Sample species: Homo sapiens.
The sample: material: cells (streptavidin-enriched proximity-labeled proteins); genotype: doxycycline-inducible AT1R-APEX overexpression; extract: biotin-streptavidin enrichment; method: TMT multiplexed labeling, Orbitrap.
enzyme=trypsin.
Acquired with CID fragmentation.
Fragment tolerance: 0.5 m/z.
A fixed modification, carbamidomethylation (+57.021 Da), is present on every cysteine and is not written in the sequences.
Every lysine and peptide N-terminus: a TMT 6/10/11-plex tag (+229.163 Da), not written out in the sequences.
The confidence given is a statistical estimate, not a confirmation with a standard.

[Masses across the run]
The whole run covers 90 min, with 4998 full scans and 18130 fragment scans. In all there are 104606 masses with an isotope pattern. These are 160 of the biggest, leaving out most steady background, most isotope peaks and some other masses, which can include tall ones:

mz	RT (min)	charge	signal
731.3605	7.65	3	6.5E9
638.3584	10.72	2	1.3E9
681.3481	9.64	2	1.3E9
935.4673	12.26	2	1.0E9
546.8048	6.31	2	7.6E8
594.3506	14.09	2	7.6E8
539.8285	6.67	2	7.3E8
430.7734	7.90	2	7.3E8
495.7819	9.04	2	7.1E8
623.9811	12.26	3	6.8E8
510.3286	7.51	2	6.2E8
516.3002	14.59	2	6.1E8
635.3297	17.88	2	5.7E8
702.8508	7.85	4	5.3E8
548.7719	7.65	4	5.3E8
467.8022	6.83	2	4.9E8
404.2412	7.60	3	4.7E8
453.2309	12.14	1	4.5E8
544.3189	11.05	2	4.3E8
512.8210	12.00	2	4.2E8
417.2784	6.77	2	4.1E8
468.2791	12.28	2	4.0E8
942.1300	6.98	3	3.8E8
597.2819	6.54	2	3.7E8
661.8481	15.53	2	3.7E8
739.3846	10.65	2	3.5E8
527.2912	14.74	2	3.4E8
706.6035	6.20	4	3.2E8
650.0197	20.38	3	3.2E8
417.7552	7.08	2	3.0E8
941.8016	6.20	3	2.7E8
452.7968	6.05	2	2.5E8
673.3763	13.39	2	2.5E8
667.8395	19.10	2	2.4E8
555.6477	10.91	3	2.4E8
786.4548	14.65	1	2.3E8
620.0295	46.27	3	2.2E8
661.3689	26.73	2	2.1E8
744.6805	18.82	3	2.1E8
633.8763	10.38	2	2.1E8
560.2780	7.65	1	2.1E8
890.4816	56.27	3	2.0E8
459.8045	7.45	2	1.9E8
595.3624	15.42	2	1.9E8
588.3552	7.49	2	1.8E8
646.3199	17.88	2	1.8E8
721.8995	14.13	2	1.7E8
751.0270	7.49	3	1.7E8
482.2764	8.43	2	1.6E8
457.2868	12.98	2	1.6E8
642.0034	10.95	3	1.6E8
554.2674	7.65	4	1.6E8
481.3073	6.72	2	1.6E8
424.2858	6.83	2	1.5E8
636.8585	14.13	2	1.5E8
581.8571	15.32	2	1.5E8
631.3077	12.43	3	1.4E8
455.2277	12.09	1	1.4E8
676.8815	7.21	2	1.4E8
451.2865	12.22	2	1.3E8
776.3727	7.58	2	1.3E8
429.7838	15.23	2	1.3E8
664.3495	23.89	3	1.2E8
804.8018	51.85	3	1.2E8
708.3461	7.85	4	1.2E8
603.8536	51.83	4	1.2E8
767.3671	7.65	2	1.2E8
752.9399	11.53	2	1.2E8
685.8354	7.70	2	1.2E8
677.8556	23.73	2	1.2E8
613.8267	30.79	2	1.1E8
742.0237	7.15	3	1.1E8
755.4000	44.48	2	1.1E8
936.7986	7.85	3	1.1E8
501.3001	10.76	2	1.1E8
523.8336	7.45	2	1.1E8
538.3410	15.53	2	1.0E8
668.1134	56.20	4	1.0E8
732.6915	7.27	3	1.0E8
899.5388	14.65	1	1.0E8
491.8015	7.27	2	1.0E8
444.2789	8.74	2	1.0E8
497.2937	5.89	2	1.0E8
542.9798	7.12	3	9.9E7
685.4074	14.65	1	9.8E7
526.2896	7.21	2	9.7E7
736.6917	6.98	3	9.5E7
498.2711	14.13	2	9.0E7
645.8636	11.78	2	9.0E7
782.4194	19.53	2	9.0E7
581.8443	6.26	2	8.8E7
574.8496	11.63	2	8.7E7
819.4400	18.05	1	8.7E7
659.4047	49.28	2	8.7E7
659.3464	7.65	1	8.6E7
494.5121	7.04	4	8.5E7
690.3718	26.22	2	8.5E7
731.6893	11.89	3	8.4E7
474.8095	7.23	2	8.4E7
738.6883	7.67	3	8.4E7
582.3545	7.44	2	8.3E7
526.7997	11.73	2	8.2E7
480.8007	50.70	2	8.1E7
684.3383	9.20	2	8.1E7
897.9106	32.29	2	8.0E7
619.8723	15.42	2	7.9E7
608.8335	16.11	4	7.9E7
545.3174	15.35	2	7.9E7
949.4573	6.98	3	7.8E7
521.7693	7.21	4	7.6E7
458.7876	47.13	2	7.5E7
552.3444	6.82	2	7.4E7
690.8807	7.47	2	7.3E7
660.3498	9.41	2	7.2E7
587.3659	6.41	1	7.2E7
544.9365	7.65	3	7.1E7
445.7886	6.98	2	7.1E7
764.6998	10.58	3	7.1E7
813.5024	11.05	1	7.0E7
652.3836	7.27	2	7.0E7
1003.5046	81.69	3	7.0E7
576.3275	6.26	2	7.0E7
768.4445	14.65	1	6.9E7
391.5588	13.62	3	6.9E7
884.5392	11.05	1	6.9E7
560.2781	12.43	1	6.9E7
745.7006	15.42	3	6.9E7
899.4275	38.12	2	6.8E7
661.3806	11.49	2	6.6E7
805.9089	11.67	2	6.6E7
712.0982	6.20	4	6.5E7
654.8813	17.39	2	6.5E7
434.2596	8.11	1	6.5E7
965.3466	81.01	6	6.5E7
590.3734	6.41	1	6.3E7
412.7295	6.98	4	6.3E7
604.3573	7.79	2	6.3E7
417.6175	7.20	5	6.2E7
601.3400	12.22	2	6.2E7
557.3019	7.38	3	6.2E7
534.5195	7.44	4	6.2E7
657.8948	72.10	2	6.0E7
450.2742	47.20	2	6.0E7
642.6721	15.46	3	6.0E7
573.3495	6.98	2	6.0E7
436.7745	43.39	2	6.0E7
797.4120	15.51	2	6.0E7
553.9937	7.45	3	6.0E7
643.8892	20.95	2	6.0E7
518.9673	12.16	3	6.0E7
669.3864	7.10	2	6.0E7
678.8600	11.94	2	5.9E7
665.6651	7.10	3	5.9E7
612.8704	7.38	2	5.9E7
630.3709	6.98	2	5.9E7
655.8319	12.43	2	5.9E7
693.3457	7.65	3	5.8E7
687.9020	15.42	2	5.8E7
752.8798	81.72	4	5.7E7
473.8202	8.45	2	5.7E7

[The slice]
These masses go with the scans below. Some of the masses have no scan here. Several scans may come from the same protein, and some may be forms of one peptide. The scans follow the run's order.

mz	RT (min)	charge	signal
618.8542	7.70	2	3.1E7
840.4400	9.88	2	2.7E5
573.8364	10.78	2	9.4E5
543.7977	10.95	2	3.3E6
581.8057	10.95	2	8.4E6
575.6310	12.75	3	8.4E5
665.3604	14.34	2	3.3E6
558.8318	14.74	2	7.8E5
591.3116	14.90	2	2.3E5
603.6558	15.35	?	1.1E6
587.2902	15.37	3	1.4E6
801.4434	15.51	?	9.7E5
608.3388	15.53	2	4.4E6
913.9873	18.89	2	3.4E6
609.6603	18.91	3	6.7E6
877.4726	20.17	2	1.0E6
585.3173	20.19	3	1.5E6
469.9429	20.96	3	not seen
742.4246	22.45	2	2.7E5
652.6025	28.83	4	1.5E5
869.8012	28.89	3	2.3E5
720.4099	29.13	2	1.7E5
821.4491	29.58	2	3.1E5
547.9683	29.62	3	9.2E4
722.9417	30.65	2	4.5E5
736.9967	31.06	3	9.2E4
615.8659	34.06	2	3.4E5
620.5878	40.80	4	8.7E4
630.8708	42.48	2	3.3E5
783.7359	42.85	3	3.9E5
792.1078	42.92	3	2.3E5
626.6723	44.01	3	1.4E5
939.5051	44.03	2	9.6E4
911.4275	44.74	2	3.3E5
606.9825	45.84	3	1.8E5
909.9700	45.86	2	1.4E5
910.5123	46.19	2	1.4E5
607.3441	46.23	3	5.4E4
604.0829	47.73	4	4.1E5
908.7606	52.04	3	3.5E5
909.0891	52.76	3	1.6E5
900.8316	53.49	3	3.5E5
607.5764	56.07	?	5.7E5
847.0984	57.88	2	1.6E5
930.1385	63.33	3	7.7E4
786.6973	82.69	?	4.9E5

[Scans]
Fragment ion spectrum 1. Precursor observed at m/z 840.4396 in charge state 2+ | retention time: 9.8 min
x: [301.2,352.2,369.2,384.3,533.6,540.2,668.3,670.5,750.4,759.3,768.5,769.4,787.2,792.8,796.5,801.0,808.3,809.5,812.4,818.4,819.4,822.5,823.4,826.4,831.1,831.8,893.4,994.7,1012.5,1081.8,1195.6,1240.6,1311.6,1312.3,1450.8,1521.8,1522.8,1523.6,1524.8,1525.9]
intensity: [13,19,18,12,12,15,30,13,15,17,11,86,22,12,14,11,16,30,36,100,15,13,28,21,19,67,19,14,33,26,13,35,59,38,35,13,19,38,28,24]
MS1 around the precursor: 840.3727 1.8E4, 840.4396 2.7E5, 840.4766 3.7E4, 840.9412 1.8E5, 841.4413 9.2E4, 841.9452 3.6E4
Peak annotations: y3 369.2 | y6 668.3 | y9 893.4 | y12 1195.6 | b2 384.3 | b9 1012.5 | b11 1240.6 | b12 1311.6 | y3-NH3 352.2 | b6-H2O 769.4 | b7-H2O 826.4 | a6 759.3 | y10 or b9-H2O 994.7 | prec-H2O++ 831.8
Sequence: PGTNSTGPAPMAPPR (0.99)

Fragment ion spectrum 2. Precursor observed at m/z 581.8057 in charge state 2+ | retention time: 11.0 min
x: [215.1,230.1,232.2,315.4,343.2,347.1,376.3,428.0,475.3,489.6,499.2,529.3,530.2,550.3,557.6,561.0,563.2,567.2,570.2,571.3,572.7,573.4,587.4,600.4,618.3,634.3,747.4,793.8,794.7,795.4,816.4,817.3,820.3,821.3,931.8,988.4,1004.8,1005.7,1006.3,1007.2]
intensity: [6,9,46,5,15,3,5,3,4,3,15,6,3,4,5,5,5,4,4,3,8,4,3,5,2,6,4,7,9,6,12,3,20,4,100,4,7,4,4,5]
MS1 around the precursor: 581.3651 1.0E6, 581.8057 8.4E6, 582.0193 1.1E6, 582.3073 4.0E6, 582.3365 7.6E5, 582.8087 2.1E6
Peak annotations: y2 232.2 | y3 347.1 | y5 563.2 | y6 634.3 | y7 820.3 | b1 343.2 | b2 529.3 | b3 600.4 | b5 816.4 | b6 931.8 | b7 988.4 | y2-NH3 215.1 | a1 315.4 | prec-H2O++ 572.7 | b2 13C 530.2 | b5 13C 817.3 | y7 13C 821.3
Sequence: IWASEDGR (0.50); IWATDDGR (0.45)
Different peptides fit this precursor.

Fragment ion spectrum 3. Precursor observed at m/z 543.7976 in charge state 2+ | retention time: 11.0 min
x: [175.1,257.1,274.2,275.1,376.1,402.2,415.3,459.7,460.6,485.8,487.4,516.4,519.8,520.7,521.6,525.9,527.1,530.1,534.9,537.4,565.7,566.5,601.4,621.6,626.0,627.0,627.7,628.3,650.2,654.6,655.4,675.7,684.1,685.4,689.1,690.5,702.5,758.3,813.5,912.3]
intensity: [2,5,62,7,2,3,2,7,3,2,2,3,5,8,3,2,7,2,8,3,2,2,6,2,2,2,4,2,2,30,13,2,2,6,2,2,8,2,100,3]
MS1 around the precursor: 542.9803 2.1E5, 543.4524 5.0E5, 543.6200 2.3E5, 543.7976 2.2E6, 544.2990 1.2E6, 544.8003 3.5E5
Peak annotations: y1 175.1 | y2 274.2 | b3 601.4 | b5 813.5 | y2-NH3 257.1 | prec-H2O++ 534.9
Sequence: GQWPDVR (0.85)

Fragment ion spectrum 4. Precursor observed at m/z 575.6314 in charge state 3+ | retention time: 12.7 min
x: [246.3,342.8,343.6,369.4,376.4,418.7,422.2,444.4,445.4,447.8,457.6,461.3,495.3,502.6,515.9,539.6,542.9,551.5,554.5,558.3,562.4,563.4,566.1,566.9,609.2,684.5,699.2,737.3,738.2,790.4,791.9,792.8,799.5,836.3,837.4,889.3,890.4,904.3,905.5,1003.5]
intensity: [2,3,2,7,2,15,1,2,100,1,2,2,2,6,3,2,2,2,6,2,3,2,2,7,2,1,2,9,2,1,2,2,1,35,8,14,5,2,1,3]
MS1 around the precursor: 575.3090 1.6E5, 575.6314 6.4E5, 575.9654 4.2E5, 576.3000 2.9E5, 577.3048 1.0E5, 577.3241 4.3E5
Peak annotations: y8 889.3 | y8++ 445.4 | b3 609.2 | b4 737.3 | b5 836.3 | b5++ 418.7 | b7++ 515.9 | b4 13C 738.2 | b5 13C 837.4 | y8 13C 890.4
Sequence: SYEQVPPQGFTSR (0.90)

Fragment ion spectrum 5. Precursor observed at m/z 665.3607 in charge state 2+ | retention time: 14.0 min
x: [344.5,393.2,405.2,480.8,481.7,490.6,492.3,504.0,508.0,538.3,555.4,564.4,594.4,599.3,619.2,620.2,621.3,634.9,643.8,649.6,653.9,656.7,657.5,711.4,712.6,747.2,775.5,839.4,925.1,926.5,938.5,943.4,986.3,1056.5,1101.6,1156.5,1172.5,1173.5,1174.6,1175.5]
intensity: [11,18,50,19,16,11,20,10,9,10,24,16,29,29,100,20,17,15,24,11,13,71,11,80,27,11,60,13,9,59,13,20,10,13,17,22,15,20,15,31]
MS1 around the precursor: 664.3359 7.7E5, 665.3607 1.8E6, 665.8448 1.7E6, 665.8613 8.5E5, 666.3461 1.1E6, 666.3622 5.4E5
Peak annotations: y5 555.4 | y7 711.4 | b3 619.2 | b5 775.5 | b7 943.4 | b8 1056.5 | y5-NH3 538.3 | prec-H2O++ 656.7 | b3 13C 620.2 | y7 13C 712.6
Sequence: NCDGVPALVR (0.99)

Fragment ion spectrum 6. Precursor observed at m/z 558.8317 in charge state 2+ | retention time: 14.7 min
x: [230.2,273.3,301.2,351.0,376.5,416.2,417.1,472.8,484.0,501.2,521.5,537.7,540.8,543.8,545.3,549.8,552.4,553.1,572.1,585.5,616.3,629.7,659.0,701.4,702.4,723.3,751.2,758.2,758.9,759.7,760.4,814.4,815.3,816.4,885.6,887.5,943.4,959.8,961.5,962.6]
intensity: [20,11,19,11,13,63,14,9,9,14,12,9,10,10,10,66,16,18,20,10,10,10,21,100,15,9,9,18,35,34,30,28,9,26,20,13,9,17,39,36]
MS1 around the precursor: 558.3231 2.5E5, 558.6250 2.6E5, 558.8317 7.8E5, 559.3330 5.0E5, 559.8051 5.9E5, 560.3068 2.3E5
Peak annotations: y4 416.2 | y5 545.3 | y6 616.3 | y8 816.4 | b1 301.2 | b3 501.2 | b5 701.4 | b6 814.4 | a1 or y5++ 273.3 | prec-H2O++ 549.8 | y4 13C 417.1 | b5 13C 702.4 | b6 13C 815.3
Sequence: ASLAEIAGR (0.99)

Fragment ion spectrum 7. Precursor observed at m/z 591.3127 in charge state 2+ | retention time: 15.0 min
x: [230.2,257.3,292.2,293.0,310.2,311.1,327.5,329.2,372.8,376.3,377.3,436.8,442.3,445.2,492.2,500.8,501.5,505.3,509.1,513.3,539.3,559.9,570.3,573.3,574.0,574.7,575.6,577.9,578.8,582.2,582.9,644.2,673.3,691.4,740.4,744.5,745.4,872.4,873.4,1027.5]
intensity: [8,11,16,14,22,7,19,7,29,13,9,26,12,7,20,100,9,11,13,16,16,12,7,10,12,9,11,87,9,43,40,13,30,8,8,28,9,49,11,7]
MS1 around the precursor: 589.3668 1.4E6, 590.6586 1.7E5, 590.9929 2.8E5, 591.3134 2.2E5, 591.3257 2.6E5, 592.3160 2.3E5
Peak annotations: y2 310.2 | y4 509.1 | y6 740.4 | b1 329.2 | b2 442.3 | b3 513.3 | b4 673.3 | b5 744.5 | b6 872.4 | y2-H2O 292.2 | prec-H2O++ 582.2 | b5 13C 745.4 | b6 13C 873.4
Sequence: VIACAQQY (0.99)

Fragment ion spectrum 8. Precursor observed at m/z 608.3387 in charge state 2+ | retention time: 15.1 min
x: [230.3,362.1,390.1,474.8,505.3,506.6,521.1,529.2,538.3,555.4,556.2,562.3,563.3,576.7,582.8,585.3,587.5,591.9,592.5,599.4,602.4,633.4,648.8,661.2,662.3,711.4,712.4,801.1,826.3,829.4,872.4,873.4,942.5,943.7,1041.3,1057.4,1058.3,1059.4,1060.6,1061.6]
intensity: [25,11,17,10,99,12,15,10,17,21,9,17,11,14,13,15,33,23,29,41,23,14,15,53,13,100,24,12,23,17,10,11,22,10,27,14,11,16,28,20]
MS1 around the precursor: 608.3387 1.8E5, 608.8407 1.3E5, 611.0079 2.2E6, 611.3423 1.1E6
Relative to scan 5, the neutral mass is about 114.04 Da lighter. Recurring here: that scan's y5 and y7. Moved by the same mass: scan 5's b3 to 505.3 (b2 here), b5 to 661.2 (b4 here), b7 to 829.4 (b6 here), b8 to 942.5 (b7 here).
Peak annotations: y5 555.4 | y7 711.4 | y8 826.3 | b1 390.1 | b2 505.3 | b3 562.3 | b4 661.2 | b6 829.4 | b7 942.5 | y5-NH3 538.3 | a1 362.1 | prec-H2O++ 599.4 | y5 13C 556.2 | b4 13C 662.3 | y7 13C 712.4 | b7 13C 943.7
Sequence: CDGVPALVR (0.99)

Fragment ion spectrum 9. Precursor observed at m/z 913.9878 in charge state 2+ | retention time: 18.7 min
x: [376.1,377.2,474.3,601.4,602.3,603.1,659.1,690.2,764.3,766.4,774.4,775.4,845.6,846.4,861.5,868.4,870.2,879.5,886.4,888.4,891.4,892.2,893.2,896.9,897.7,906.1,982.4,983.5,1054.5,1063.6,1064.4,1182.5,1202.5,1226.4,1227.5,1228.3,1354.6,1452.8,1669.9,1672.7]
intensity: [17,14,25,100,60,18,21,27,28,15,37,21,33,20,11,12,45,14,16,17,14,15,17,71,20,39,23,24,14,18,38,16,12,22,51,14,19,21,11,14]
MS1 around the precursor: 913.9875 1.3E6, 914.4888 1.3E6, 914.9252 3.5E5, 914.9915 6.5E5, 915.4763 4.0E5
Peak annotations: y1 376.1 | y3 601.4 | y4 764.3 | y6 982.4 | b2 474.3 | b5 774.4 | b6 845.6 | b8 1063.6 | b9 1226.4 | a7 888.4 | b5 13C 775.4
Sequence: EDTAQAAFYPQK (0.99)

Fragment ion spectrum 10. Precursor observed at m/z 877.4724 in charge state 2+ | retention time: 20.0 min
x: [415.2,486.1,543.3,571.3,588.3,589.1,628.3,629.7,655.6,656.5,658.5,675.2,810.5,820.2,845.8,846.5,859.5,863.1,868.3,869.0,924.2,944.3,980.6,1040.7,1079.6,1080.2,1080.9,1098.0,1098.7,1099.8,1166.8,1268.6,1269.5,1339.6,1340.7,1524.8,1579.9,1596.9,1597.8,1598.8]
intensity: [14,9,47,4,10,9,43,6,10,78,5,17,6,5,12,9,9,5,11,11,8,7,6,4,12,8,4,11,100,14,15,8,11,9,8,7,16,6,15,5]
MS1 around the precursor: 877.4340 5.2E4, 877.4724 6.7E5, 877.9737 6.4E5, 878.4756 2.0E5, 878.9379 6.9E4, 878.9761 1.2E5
Peak annotations: y6 588.3 | y7 675.2 | y10 944.3 | y12 1098.7 | y14 1268.6 | y15 1339.6 | b2 415.2 | b3 486.1 | b4 543.3 | b5 656.5 | b7 810.5 | b9 980.6 | b10 1079.6 | b11 1166.8 | b16 1579.9 | y6-NH3 571.3 | y7-NH3 658.5 | a5 628.3 | prec-H2O++ 868.3 | y12 13C 1099.8 | y15 13C 1340.7
Sequence: GQAGLPGGLVSPGSGDR (0.99)

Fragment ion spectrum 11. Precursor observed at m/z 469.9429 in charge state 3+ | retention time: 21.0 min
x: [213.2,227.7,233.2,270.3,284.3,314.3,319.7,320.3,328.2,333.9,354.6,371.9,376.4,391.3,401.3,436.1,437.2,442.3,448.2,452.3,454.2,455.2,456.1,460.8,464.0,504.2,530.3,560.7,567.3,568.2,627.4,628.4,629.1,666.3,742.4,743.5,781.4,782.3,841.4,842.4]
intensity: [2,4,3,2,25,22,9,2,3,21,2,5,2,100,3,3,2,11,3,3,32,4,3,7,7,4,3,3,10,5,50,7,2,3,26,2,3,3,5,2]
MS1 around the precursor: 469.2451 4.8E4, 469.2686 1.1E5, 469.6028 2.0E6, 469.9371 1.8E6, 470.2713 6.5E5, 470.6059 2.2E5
Peak annotations: y3 401.3 | y4 530.3 | y5 627.4 | y5++ 314.3 | y6 742.4 | y6++ 371.9 | y7 841.4 | b2 454.2 | b2++ 227.7 | b3 567.3 | b3++ 284.3 | b4 666.3 | b4++ 333.9 | b5 781.4 | b5++ 391.3 | b7++ 504.2 | b8++ 560.7 | b2 13C 455.2 | b3 13C 568.2 | y5 13C 628.4 | y6 13C 743.5 | y7 13C 842.4
Sequence: SHLVDPEILR (0.99)

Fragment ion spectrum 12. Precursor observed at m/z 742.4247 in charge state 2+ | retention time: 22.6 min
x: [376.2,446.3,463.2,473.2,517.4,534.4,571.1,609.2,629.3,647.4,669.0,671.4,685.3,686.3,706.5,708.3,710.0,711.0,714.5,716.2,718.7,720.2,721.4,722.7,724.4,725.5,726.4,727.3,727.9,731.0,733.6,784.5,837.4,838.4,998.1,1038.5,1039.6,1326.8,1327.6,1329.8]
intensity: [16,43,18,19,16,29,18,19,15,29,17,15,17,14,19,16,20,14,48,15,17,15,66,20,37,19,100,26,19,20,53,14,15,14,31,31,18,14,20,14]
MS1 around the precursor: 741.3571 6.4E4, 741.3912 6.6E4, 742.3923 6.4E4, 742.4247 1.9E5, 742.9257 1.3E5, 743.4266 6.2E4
Peak annotations: y1 376.2 | y2 463.2 | y3 534.4 | y4 647.4 | y7 1038.5 | b2 446.3 | b3 609.2 | b5 837.4 | y4-H2O 629.3 | b4-H2O 720.2 | prec-H2O++ 733.6 | y7 13C 1039.6
Sequence: TDYEVLASK (0.99)

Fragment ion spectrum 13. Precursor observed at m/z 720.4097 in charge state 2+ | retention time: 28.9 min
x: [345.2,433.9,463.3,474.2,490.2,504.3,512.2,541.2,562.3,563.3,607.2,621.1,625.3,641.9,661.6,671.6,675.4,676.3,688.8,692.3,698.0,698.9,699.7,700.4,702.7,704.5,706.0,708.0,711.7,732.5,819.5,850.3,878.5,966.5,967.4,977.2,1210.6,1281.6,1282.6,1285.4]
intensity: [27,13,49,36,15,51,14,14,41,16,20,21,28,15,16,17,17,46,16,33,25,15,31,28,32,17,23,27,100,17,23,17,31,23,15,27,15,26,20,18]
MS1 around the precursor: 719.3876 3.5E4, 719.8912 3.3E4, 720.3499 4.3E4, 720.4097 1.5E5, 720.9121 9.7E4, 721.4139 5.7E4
Peak annotations: y2 463.3 | y3 562.3 | y4 675.4 | y5 732.5 | y6 819.5 | y7 966.5 | b1 345.2 | b2 474.2 | b6 878.5 | prec-H2O++ 711.7 | y3 13C 563.3 | y7 13C 967.4
Sequence: DEFSGIVSK (0.99)

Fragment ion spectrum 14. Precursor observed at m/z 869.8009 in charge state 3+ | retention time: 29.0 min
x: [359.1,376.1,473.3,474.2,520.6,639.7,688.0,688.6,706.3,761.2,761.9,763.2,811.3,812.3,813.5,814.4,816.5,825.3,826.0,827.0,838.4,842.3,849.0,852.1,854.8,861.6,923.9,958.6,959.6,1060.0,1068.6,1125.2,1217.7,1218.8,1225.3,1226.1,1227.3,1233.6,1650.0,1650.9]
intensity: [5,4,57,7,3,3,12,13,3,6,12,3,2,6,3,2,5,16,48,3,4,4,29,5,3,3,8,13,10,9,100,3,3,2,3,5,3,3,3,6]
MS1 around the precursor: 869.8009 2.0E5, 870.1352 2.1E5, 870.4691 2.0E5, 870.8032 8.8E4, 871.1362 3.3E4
Peak annotations: y1 376.1 | y2 473.3 | y7 958.6 | y9 1233.6 | y13++ 849.0 | y16++ 1125.2 | b1 359.1 | b3 813.5 | b8++ 688.0 | b9++ 761.9 | b10 1650.0 | b10++ 825.3 | b10-H2O++ 816.5 | b15-NH3++ 1060.0 | y2 13C 474.2
Sequence: EPKPEYGDFQPVSSDPK (0.99)

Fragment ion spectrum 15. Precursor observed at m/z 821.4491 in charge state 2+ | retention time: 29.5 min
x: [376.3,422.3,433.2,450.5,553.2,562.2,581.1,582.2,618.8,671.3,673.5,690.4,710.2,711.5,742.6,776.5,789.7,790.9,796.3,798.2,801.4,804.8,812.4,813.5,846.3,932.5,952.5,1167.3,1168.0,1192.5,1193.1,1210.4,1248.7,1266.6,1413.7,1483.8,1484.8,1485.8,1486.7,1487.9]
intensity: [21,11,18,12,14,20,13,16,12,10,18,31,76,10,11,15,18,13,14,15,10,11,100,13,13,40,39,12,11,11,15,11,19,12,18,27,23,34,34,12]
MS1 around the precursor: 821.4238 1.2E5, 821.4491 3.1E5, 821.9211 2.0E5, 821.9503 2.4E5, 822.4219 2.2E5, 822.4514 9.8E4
Peak annotations: y1 376.3 | y3 562.2 | y4 690.4 | y6 932.5 | y8 1192.5 | b3 581.1 | b4 710.2 | b6 952.5 | b8 1167.3 | b9 1266.6 | y5-H2O 801.4 | b9-H2O 1248.7 | a2 422.3 | a3 553.2 | prec-H2O++ 812.4
Sequence: GYMEIEQSVK (0.99)

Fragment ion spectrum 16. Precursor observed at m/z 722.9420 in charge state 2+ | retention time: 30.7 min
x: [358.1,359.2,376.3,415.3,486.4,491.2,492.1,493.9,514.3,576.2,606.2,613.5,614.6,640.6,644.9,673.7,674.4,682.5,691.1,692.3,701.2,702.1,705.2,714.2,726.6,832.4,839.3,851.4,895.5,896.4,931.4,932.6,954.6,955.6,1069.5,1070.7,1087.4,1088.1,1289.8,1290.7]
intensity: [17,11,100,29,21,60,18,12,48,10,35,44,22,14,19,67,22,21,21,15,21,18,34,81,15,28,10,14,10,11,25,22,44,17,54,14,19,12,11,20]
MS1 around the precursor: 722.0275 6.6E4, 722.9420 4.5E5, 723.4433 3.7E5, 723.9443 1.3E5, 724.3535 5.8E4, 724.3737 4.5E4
Peak annotations: y1 376.3 | y2 491.2 | y3 606.2 | y5 832.4 | y6 931.4 | b1 358.1 | b2 415.3 | b3 514.3 | b4 613.5 | b7 954.6 | b8 1069.5 | a3 486.4 | prec-H2O++ 714.2 | y2 13C 492.1 | b4 13C 614.6 | b7 13C 955.6 | b8 13C 1070.7
Sequence: QGVVILDDK (0.99)

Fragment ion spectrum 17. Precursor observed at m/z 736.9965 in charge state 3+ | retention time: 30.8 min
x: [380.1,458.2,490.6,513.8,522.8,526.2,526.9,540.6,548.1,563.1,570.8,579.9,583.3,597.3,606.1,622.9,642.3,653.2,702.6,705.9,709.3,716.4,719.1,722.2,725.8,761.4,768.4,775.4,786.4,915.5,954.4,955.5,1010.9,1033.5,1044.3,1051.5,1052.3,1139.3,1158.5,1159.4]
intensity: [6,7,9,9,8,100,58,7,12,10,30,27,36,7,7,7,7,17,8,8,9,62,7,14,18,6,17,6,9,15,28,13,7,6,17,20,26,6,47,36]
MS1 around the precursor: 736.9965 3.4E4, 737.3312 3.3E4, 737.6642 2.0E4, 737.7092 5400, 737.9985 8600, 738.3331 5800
Peak annotations: y6 786.4 | y8 954.4 | y9 1051.5 | y9++ 526.2 | y10++ 583.3 | b4 768.4 | b5 915.5 | b6 1044.3 | b6++ 522.8 | b7 1158.5 | b7++ 579.9 | y9-H2O 1033.5 | b3 or y5-H2O 653.2 | y8 13C 955.5 | b7 13C 1159.4
Sequence: M[+15.9949]LYDM[+15.9949]ENPPADEYFGR (0.99)

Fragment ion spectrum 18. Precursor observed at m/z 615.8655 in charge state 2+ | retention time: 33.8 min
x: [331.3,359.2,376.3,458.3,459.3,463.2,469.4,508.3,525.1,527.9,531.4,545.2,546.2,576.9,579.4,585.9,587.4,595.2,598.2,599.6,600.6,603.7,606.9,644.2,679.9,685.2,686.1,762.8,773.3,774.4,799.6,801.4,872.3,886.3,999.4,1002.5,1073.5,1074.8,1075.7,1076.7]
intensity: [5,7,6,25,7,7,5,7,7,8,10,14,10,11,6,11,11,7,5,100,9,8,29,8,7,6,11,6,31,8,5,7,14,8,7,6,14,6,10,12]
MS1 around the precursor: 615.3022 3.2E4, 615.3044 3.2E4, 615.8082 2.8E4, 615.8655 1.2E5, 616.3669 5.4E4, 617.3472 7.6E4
Peak annotations: y4 458.3 | y5 587.4 | y7 801.4 | y8 872.3 | b1 359.2 | b3 531.4 | b4 644.2 | b5 773.3 | b6 886.3 | b7 999.4 | a1 331.3 | prec-H2O++ 606.9 | y4 13C 459.3 | b5 13C 774.4
Sequence: EATLELLGR (0.99)

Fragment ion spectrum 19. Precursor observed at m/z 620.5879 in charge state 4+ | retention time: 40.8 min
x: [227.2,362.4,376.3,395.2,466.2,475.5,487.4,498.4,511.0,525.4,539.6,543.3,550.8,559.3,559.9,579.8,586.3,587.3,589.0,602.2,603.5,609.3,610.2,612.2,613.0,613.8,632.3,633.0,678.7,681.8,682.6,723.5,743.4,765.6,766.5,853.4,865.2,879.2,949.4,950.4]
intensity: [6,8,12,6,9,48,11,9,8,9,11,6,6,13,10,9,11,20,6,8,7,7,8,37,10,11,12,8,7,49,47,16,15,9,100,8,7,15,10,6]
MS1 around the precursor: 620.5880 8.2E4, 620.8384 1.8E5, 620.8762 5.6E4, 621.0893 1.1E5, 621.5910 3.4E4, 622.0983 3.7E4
Peak annotations: y5 525.4 | y7 723.5 | y7++ 362.4 | y9 949.4 | y9++ 475.5 | y10++ 511.0 | y11++ 559.3 | b10++ 632.3 | b11++ 681.8 | b15++ 879.2 | y9 13C 950.4
Sequence: AMPAEHVAVQVPAPEPTPGPVR (0.80)

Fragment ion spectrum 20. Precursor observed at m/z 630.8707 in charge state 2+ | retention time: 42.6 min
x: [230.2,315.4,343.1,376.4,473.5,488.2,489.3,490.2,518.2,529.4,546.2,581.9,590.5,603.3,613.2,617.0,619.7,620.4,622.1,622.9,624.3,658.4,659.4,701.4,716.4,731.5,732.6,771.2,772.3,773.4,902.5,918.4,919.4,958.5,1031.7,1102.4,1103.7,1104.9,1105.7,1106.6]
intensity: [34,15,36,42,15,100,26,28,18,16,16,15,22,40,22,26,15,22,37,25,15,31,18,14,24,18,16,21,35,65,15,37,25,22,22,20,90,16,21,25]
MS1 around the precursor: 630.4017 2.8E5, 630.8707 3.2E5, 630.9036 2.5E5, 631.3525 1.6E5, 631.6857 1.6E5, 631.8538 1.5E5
Peak annotations: y4 488.2 | y5 603.3 | y8 918.4 | b1 343.1 | b3 529.4 | b4 658.4 | b5 773.4 | prec-H2O++ 622.1 | y4 13C 489.3 | y8 13C 919.4
Sequence: LSVEDVLTR (0.55)

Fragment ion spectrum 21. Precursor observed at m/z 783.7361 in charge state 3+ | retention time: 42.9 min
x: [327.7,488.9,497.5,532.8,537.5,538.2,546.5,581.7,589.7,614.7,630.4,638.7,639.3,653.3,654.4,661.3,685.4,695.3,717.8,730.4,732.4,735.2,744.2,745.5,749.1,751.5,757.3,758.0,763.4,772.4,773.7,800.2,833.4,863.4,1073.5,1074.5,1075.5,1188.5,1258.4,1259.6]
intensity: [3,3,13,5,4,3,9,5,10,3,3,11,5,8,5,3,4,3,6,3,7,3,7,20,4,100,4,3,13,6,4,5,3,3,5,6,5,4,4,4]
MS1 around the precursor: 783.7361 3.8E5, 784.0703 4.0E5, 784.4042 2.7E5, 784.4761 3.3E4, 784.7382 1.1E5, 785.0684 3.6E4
Peak annotations: y6 661.3 | y7 732.4 | y8 863.4 | y10++ 537.5 | b7++ 546.5 | b4-H3PO4 653.3 | b7-NH3 1074.5 | b7-H3PO4++ 497.5 | b8-H3PO4++ 532.8 | b9-H3PO4++ 589.7 | b11-H3PO4++ 695.3 | b10-H3PO4++ or b9++ 638.7 | b7-NH3 13C 1075.5
Sequence: VRVS[+79.9663]PQDANPLMANGTLTR (0.85)

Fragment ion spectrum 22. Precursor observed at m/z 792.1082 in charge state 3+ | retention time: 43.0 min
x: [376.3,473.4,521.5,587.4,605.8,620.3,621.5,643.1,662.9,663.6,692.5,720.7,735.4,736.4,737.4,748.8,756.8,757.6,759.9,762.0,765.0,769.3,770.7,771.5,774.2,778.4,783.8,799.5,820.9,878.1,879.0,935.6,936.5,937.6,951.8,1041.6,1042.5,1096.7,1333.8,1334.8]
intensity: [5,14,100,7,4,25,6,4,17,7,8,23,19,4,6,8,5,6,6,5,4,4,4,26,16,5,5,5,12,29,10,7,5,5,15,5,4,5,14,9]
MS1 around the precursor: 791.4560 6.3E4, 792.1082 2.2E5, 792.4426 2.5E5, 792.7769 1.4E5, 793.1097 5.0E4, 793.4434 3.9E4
Peak annotations: y1 376.3 | y2 473.4 | y3 620.3 | y4 735.4 | y6 935.6 | y10 1333.8 | b1 587.4 | b5 1041.6 | b5++ 521.5 | b8++ 662.9 | b9++ 720.7 | b11++ 820.9 | b12++ 878.1 | b13++ 951.8 | b10-H2O++ 762.0 | y3 13C 621.5 | y4 13C 736.4 | y6 13C 936.5 | b5 13C 1042.5 | y10 13C 1334.8
Sequence: KPIEDPAN[+0.9840]DTVDFPK (0.85)

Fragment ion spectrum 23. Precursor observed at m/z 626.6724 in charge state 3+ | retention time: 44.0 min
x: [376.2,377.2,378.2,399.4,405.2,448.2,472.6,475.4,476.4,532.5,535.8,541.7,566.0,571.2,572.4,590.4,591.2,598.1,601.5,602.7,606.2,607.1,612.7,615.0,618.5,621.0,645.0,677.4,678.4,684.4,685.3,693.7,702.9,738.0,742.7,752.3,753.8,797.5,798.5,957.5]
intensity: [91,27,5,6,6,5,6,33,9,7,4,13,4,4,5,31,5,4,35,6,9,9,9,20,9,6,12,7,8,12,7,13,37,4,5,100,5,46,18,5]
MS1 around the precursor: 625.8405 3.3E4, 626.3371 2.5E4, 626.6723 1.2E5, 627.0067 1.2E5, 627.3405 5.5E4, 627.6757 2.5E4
Peak annotations: y1 376.2 | y2 475.4 | y3 590.4 | y4 677.4 | y7++ 541.7 | y8++ 598.1 | b4 684.4 | b5 797.5 | b6 957.5 | b8++ 601.5 | b9++ 645.0 | b11++ 752.3 | y3-H2O 572.4 | y1 13C 377.2 | y2 13C 476.4 | b5 13C 798.5
Sequence: LNNLICDESDVK (0.99)

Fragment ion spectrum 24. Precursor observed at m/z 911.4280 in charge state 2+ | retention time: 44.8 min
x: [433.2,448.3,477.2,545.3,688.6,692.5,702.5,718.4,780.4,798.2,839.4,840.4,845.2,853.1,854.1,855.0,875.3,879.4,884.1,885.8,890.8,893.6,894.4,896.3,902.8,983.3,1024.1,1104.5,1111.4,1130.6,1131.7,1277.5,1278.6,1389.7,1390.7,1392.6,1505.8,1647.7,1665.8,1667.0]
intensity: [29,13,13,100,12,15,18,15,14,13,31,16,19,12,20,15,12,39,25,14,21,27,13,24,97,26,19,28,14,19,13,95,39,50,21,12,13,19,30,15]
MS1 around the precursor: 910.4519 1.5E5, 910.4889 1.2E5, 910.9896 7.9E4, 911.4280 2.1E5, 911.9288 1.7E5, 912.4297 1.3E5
Peak annotations: y3 433.2 | y6 798.2 | y8 983.3 | y9 1130.6 | y10 1277.5 | y11 1392.6 | y12 1505.8 | b3 545.3 | b4 692.5 | b5 839.4 | b6 896.3 | b8 1111.4 | b10 1389.7 | b12 1647.7 | y6-H2O 780.4 | prec-H2O++ 902.8 | b5 13C 840.4 | y9 13C 1131.7 | y10 13C 1278.6 | b10 13C 1390.7
Sequence: SLDFFGQSYDEER (0.99)

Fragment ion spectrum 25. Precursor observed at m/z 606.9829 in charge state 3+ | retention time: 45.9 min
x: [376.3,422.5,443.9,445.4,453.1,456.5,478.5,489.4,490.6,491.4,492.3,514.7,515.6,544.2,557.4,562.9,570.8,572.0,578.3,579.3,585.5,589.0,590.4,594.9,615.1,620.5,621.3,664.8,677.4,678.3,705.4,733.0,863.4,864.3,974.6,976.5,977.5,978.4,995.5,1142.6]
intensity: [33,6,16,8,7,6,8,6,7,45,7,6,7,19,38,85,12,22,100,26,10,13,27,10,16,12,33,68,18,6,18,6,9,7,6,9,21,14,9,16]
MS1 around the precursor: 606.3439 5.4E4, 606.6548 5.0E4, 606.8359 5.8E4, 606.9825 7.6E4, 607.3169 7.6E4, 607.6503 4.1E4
Peak annotations: y1 376.3 | y2 491.4 | y3 578.3 | y4 677.4 | y6++ 456.5 | b6 995.5 | b7 1142.6 | b7++ 572.0 | b8++ 621.3 | b9++ 664.8 | b6-H2O 977.5 | b6-H2O++ 489.4 | b7-H2O++ 562.9 | y2 13C 492.3 | y3 13C 579.3 | y4 13C 678.3 | b6-H2O 13C 978.4
Sequence: FIEECSFVSDK (0.99)

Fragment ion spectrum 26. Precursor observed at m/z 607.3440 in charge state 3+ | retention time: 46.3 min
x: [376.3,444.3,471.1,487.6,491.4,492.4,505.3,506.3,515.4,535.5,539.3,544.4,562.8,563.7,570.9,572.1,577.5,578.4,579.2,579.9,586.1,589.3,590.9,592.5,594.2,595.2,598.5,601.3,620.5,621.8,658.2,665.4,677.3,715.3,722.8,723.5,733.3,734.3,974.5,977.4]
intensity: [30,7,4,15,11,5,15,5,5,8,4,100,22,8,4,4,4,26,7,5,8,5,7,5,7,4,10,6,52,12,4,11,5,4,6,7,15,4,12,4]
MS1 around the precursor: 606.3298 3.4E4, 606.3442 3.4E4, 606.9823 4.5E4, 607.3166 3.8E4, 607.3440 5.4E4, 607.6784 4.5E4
Peak annotations: y1 376.3 | y2 505.3 | y3 620.5 | y4 733.3 | b8++ 544.4 | b11++ 722.8 | b7++ or y6++ 487.6 | y6 or b7 974.5 | y4 13C 734.3
Sequence: LYPEGGQLLDEK (0.99)

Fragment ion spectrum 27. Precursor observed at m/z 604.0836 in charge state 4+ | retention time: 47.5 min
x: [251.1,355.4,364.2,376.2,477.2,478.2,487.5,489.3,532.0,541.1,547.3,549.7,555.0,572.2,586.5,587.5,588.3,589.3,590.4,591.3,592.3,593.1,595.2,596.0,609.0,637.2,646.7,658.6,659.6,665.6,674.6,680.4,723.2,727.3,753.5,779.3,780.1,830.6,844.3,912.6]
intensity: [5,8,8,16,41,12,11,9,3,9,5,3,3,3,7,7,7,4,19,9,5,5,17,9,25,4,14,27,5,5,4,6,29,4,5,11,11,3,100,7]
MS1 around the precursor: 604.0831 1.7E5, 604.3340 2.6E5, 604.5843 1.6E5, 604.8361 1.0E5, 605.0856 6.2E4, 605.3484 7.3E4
Peak annotations: y1 376.2 | y2 477.2 | y3 590.4 | y4 727.3 | y4++ 364.2 | b10++ 658.6 | b11++ 723.2 | b12++ 779.3 | b13++ 844.3 | b14++ 912.6 | b15+++ 646.7 | y2 13C 478.2 | y3 13C 591.3
Sequence: SVAPSFRPEDELEHLTK (0.99)

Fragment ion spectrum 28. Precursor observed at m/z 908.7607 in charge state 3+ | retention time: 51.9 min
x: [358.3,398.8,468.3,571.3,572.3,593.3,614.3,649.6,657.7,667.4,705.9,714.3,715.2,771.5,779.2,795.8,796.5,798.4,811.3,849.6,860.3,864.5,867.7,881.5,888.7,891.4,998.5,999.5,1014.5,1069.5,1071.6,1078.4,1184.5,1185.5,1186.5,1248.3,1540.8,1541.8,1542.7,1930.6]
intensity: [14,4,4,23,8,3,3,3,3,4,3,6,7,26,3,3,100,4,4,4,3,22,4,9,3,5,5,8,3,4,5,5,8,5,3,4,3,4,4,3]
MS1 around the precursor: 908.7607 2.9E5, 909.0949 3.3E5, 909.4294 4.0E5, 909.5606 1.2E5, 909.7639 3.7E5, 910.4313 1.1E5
Peak annotations: y5 571.3 | y7 796.5 | y7++ 398.8 | y9 998.5 | y10 1184.5 | y11++ 649.6 | b1 358.3 | b4 667.4 | b11++ 714.3 | b12 1540.8 | b7-NH3 891.4 | y5 13C 572.3 | y10 13C 1185.5
Sequence: QPPDSGPMCDLLWSDPQPQNGR (0.90)

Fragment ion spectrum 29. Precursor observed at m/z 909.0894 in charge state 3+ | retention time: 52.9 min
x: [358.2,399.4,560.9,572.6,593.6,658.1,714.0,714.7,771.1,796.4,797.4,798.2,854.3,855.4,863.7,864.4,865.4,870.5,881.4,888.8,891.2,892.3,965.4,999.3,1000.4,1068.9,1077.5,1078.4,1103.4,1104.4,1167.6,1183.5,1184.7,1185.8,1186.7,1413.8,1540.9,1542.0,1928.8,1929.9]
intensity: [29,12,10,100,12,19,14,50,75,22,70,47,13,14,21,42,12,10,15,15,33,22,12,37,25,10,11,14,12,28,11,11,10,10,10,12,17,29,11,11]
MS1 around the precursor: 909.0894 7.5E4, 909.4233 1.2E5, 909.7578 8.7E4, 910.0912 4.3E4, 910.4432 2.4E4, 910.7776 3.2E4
Compared with scan 28, this peptide measures about 0.99 Da heavier. Shared peaks include that scan's b1, b11++ and b12.
Peak annotations: y5 572.6 | y7 797.4 | y7++ 399.4 | y9 999.3 | y10++ 593.6 | b1 358.2 | b11++ 714.7 | b12 1540.9 | b12++ 771.1 | b13++ 864.4 | b15 1928.8 | b15++ 965.4 | b17++ 1077.5 | y10-H2O 1167.6 | y19-H2O++ 1078.4 | b17-H2O++ or b17-NH3++ 1068.9 | y7 13C 798.2 | y9 13C 1000.4 | b15 13C 1929.9
Sequence: QPPDSGPMCDLLWSDPQPQN[+0.9840]GR (0.55); QPPDSGPMCDLLWSDPQPQ[+0.9840]NGR (0.05)
These differ only in where the modification sits.

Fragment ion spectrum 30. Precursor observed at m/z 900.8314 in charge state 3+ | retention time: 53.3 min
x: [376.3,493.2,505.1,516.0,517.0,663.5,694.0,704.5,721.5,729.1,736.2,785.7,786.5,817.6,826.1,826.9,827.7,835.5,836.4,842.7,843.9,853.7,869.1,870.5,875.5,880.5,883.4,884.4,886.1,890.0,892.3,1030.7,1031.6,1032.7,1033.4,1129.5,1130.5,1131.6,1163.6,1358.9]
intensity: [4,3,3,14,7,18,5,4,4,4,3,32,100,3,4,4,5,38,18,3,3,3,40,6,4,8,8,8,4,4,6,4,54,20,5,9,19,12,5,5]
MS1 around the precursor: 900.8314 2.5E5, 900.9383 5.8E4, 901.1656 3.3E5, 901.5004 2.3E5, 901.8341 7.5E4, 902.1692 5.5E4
Peak annotations: y1 376.3 | y4 704.5 | y7 1031.6 | y8 1130.5 | y11++ 736.2 | y12++ 786.5 | b9 1030.7 | b9++ 516.0 | b10 1129.5 | b14++ 785.7 | b15++ 835.5 | b12-H2O++ 663.5 | y7 13C 1032.7 | y8 13C 1131.6
Sequence: ASTDVAGQAVTINLVPTEEQAK (0.90)

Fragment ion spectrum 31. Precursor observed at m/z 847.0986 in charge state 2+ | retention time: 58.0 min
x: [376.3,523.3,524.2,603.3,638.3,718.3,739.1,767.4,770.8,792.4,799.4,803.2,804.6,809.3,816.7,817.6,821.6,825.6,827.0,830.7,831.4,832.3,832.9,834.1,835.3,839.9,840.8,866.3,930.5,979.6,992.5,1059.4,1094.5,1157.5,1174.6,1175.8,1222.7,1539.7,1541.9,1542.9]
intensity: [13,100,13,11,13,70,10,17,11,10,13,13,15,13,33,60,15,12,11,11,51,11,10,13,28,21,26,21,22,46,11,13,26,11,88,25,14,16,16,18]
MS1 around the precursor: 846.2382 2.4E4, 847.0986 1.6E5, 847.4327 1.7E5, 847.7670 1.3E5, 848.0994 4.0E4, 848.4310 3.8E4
Peak annotations: none made
Sequence: none found

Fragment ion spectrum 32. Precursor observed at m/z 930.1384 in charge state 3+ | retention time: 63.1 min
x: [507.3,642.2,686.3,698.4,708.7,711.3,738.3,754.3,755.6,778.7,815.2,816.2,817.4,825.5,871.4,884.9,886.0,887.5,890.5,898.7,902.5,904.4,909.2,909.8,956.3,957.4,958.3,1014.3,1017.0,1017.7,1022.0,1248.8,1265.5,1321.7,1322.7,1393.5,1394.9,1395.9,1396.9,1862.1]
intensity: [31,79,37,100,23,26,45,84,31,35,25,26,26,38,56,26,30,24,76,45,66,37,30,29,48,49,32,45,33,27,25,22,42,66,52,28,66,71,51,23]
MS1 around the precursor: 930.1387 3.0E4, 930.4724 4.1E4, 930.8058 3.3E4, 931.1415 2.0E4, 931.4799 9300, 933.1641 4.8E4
Peak annotations: y6 738.3 | y13 1393.5 | b5 754.3 | b6 825.5 | b7 956.3 | b12++ 698.4 | b24++ 1321.7 | b19-H2O++ 1017.0 | b23++ or b11-NH3 1265.5
Sequence: TVQPVAMGPDGLPVDASSVSNNYIQ (0.60)

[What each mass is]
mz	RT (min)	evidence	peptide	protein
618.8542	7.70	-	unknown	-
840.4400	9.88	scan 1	PGTNSTGPAPMAPPR	TRIM28
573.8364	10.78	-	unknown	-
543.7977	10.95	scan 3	GQWPDVR	JCAD
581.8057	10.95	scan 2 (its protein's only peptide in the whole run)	IWASEDGR (uncertain)	WDR13, if the peptide is right (rests on one peptide)
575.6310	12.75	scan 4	SYEQVPPQGFTSR	TJP1
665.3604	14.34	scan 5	NCDGVPALVR	CTNND1
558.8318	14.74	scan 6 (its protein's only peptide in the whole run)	ASLAEIAGR	PRRT4 (rests on one peptide)
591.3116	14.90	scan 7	VIACAQQY	CAMSAP2
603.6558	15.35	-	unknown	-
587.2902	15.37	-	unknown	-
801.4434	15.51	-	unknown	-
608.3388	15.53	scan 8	CDGVPALVR	CTNND1
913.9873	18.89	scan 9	EDTAQAAFYPQK	TJP1
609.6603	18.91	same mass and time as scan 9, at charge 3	EDTAQAAFYPQK	TJP1
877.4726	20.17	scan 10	GQAGLPGGLVSPGSGDR	JCAD
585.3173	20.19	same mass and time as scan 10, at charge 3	GQAGLPGGLVSPGSGDR	JCAD
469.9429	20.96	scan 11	SHLVDPEILR	PEAK1
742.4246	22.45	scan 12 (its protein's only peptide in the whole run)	TDYEVLASK	DGKE (rests on one peptide)
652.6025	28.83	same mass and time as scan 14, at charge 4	EPKPEYGDFQPVSSDPK	NCKAP5L
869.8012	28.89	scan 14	EPKPEYGDFQPVSSDPK	NCKAP5L
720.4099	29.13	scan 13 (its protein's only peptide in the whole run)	DEFSGIVSK	STON2 (rests on one peptide)
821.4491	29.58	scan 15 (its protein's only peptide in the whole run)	GYMEIEQSVK	KCT2 (or a close relative) (rests on one peptide)
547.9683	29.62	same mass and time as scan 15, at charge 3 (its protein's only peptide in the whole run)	GYMEIEQSVK	KCT2 (or a close relative) (rests on one peptide)
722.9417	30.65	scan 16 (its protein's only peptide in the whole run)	QGVVILDDK	DEPDC1B (rests on one peptide)
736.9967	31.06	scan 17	M[+15.9949]LYDM[+15.9949]ENPPADEYFGR	LPP
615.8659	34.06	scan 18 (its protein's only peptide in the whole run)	EATLELLGR	TNFRSF1A (rests on one peptide)
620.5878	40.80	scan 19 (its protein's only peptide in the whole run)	AMPAEHVAVQVPAPEPTPGPVR (uncertain)	DDX20, if the peptide is right (rests on one peptide)
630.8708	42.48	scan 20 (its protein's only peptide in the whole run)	LSVEDVLTR (uncertain)	TBC1D17, if the peptide is right (rests on one peptide)
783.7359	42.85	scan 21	VRVS[+79.9663]PQDANPLMANGTLTR	CTNND1
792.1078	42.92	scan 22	KPIEDPAN[+0.9840]DTVDFPK	CTNND1
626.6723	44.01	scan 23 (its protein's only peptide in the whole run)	LNNLICDESDVK	ELP4 (or a close relative) (rests on one peptide)
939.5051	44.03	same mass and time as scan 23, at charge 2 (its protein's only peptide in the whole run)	LNNLICDESDVK	ELP4 (or a close relative) (rests on one peptide)
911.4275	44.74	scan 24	SLDFFGQSYDEER	KIF14
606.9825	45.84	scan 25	FIEECSFVSDK	DENND4C (or a close relative)
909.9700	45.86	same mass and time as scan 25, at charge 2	FIEECSFVSDK	DENND4C (or a close relative)
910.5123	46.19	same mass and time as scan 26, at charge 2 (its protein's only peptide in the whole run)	LYPEGGQLLDEK	SESN2 (rests on one peptide)
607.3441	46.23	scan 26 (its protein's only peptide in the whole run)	LYPEGGQLLDEK	SESN2 (rests on one peptide)
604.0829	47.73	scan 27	SVAPSFRPEDELEHLTK	LPP
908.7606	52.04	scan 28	QPPDSGPMCDLLWSDPQPQNGR	PPP5C
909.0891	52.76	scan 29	QPPDSGPMCDLLWSDPQPQN[+0.9840]GR (uncertain)	PPP5C, if the peptide is right
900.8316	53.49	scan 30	ASTDVAGQAVTINLVPTEEQAK	PEAK1
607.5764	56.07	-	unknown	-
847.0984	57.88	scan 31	unknown	-
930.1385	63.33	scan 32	TVQPVAMGPDGLPVDASSVSNNYIQ (uncertain)	CTNND1, if the peptide is right
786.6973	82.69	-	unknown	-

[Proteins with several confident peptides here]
- Scans 3 and 10: 2 peptides of Junctional cadherin 5-associated protein (JCAD, Q9P266). These scans cover residues 524-530 and 1294-1310 of its 1359 residues.
- Scans 4 and 9: 2 peptides of Tight junction protein 1 (TJP1, Q07157). These scans cover residues 1198-1210 and 1491-1502 of its 1748 residues.
- Scans 5, 8, 21 and 22: 4 peptides of Catenin delta-1 (CTNND1, O60716). These scans cover residues 44-62, 449-458 and 634-648 of its 968 residues. Scan 32 may belong here too.
- Scans 11 and 30: 2 peptides of Inactive tyrosine-protein kinase PEAK1 (PEAK1, Q9H792). These scans cover residues 439-460 and 1563-1572 of its 1746 residues.
- Scans 17 and 27: 2 peptides of Lipoma-preferred partner (LPP, Q93052). These scans cover residues 382-398 and 400-415 of its 612 residues.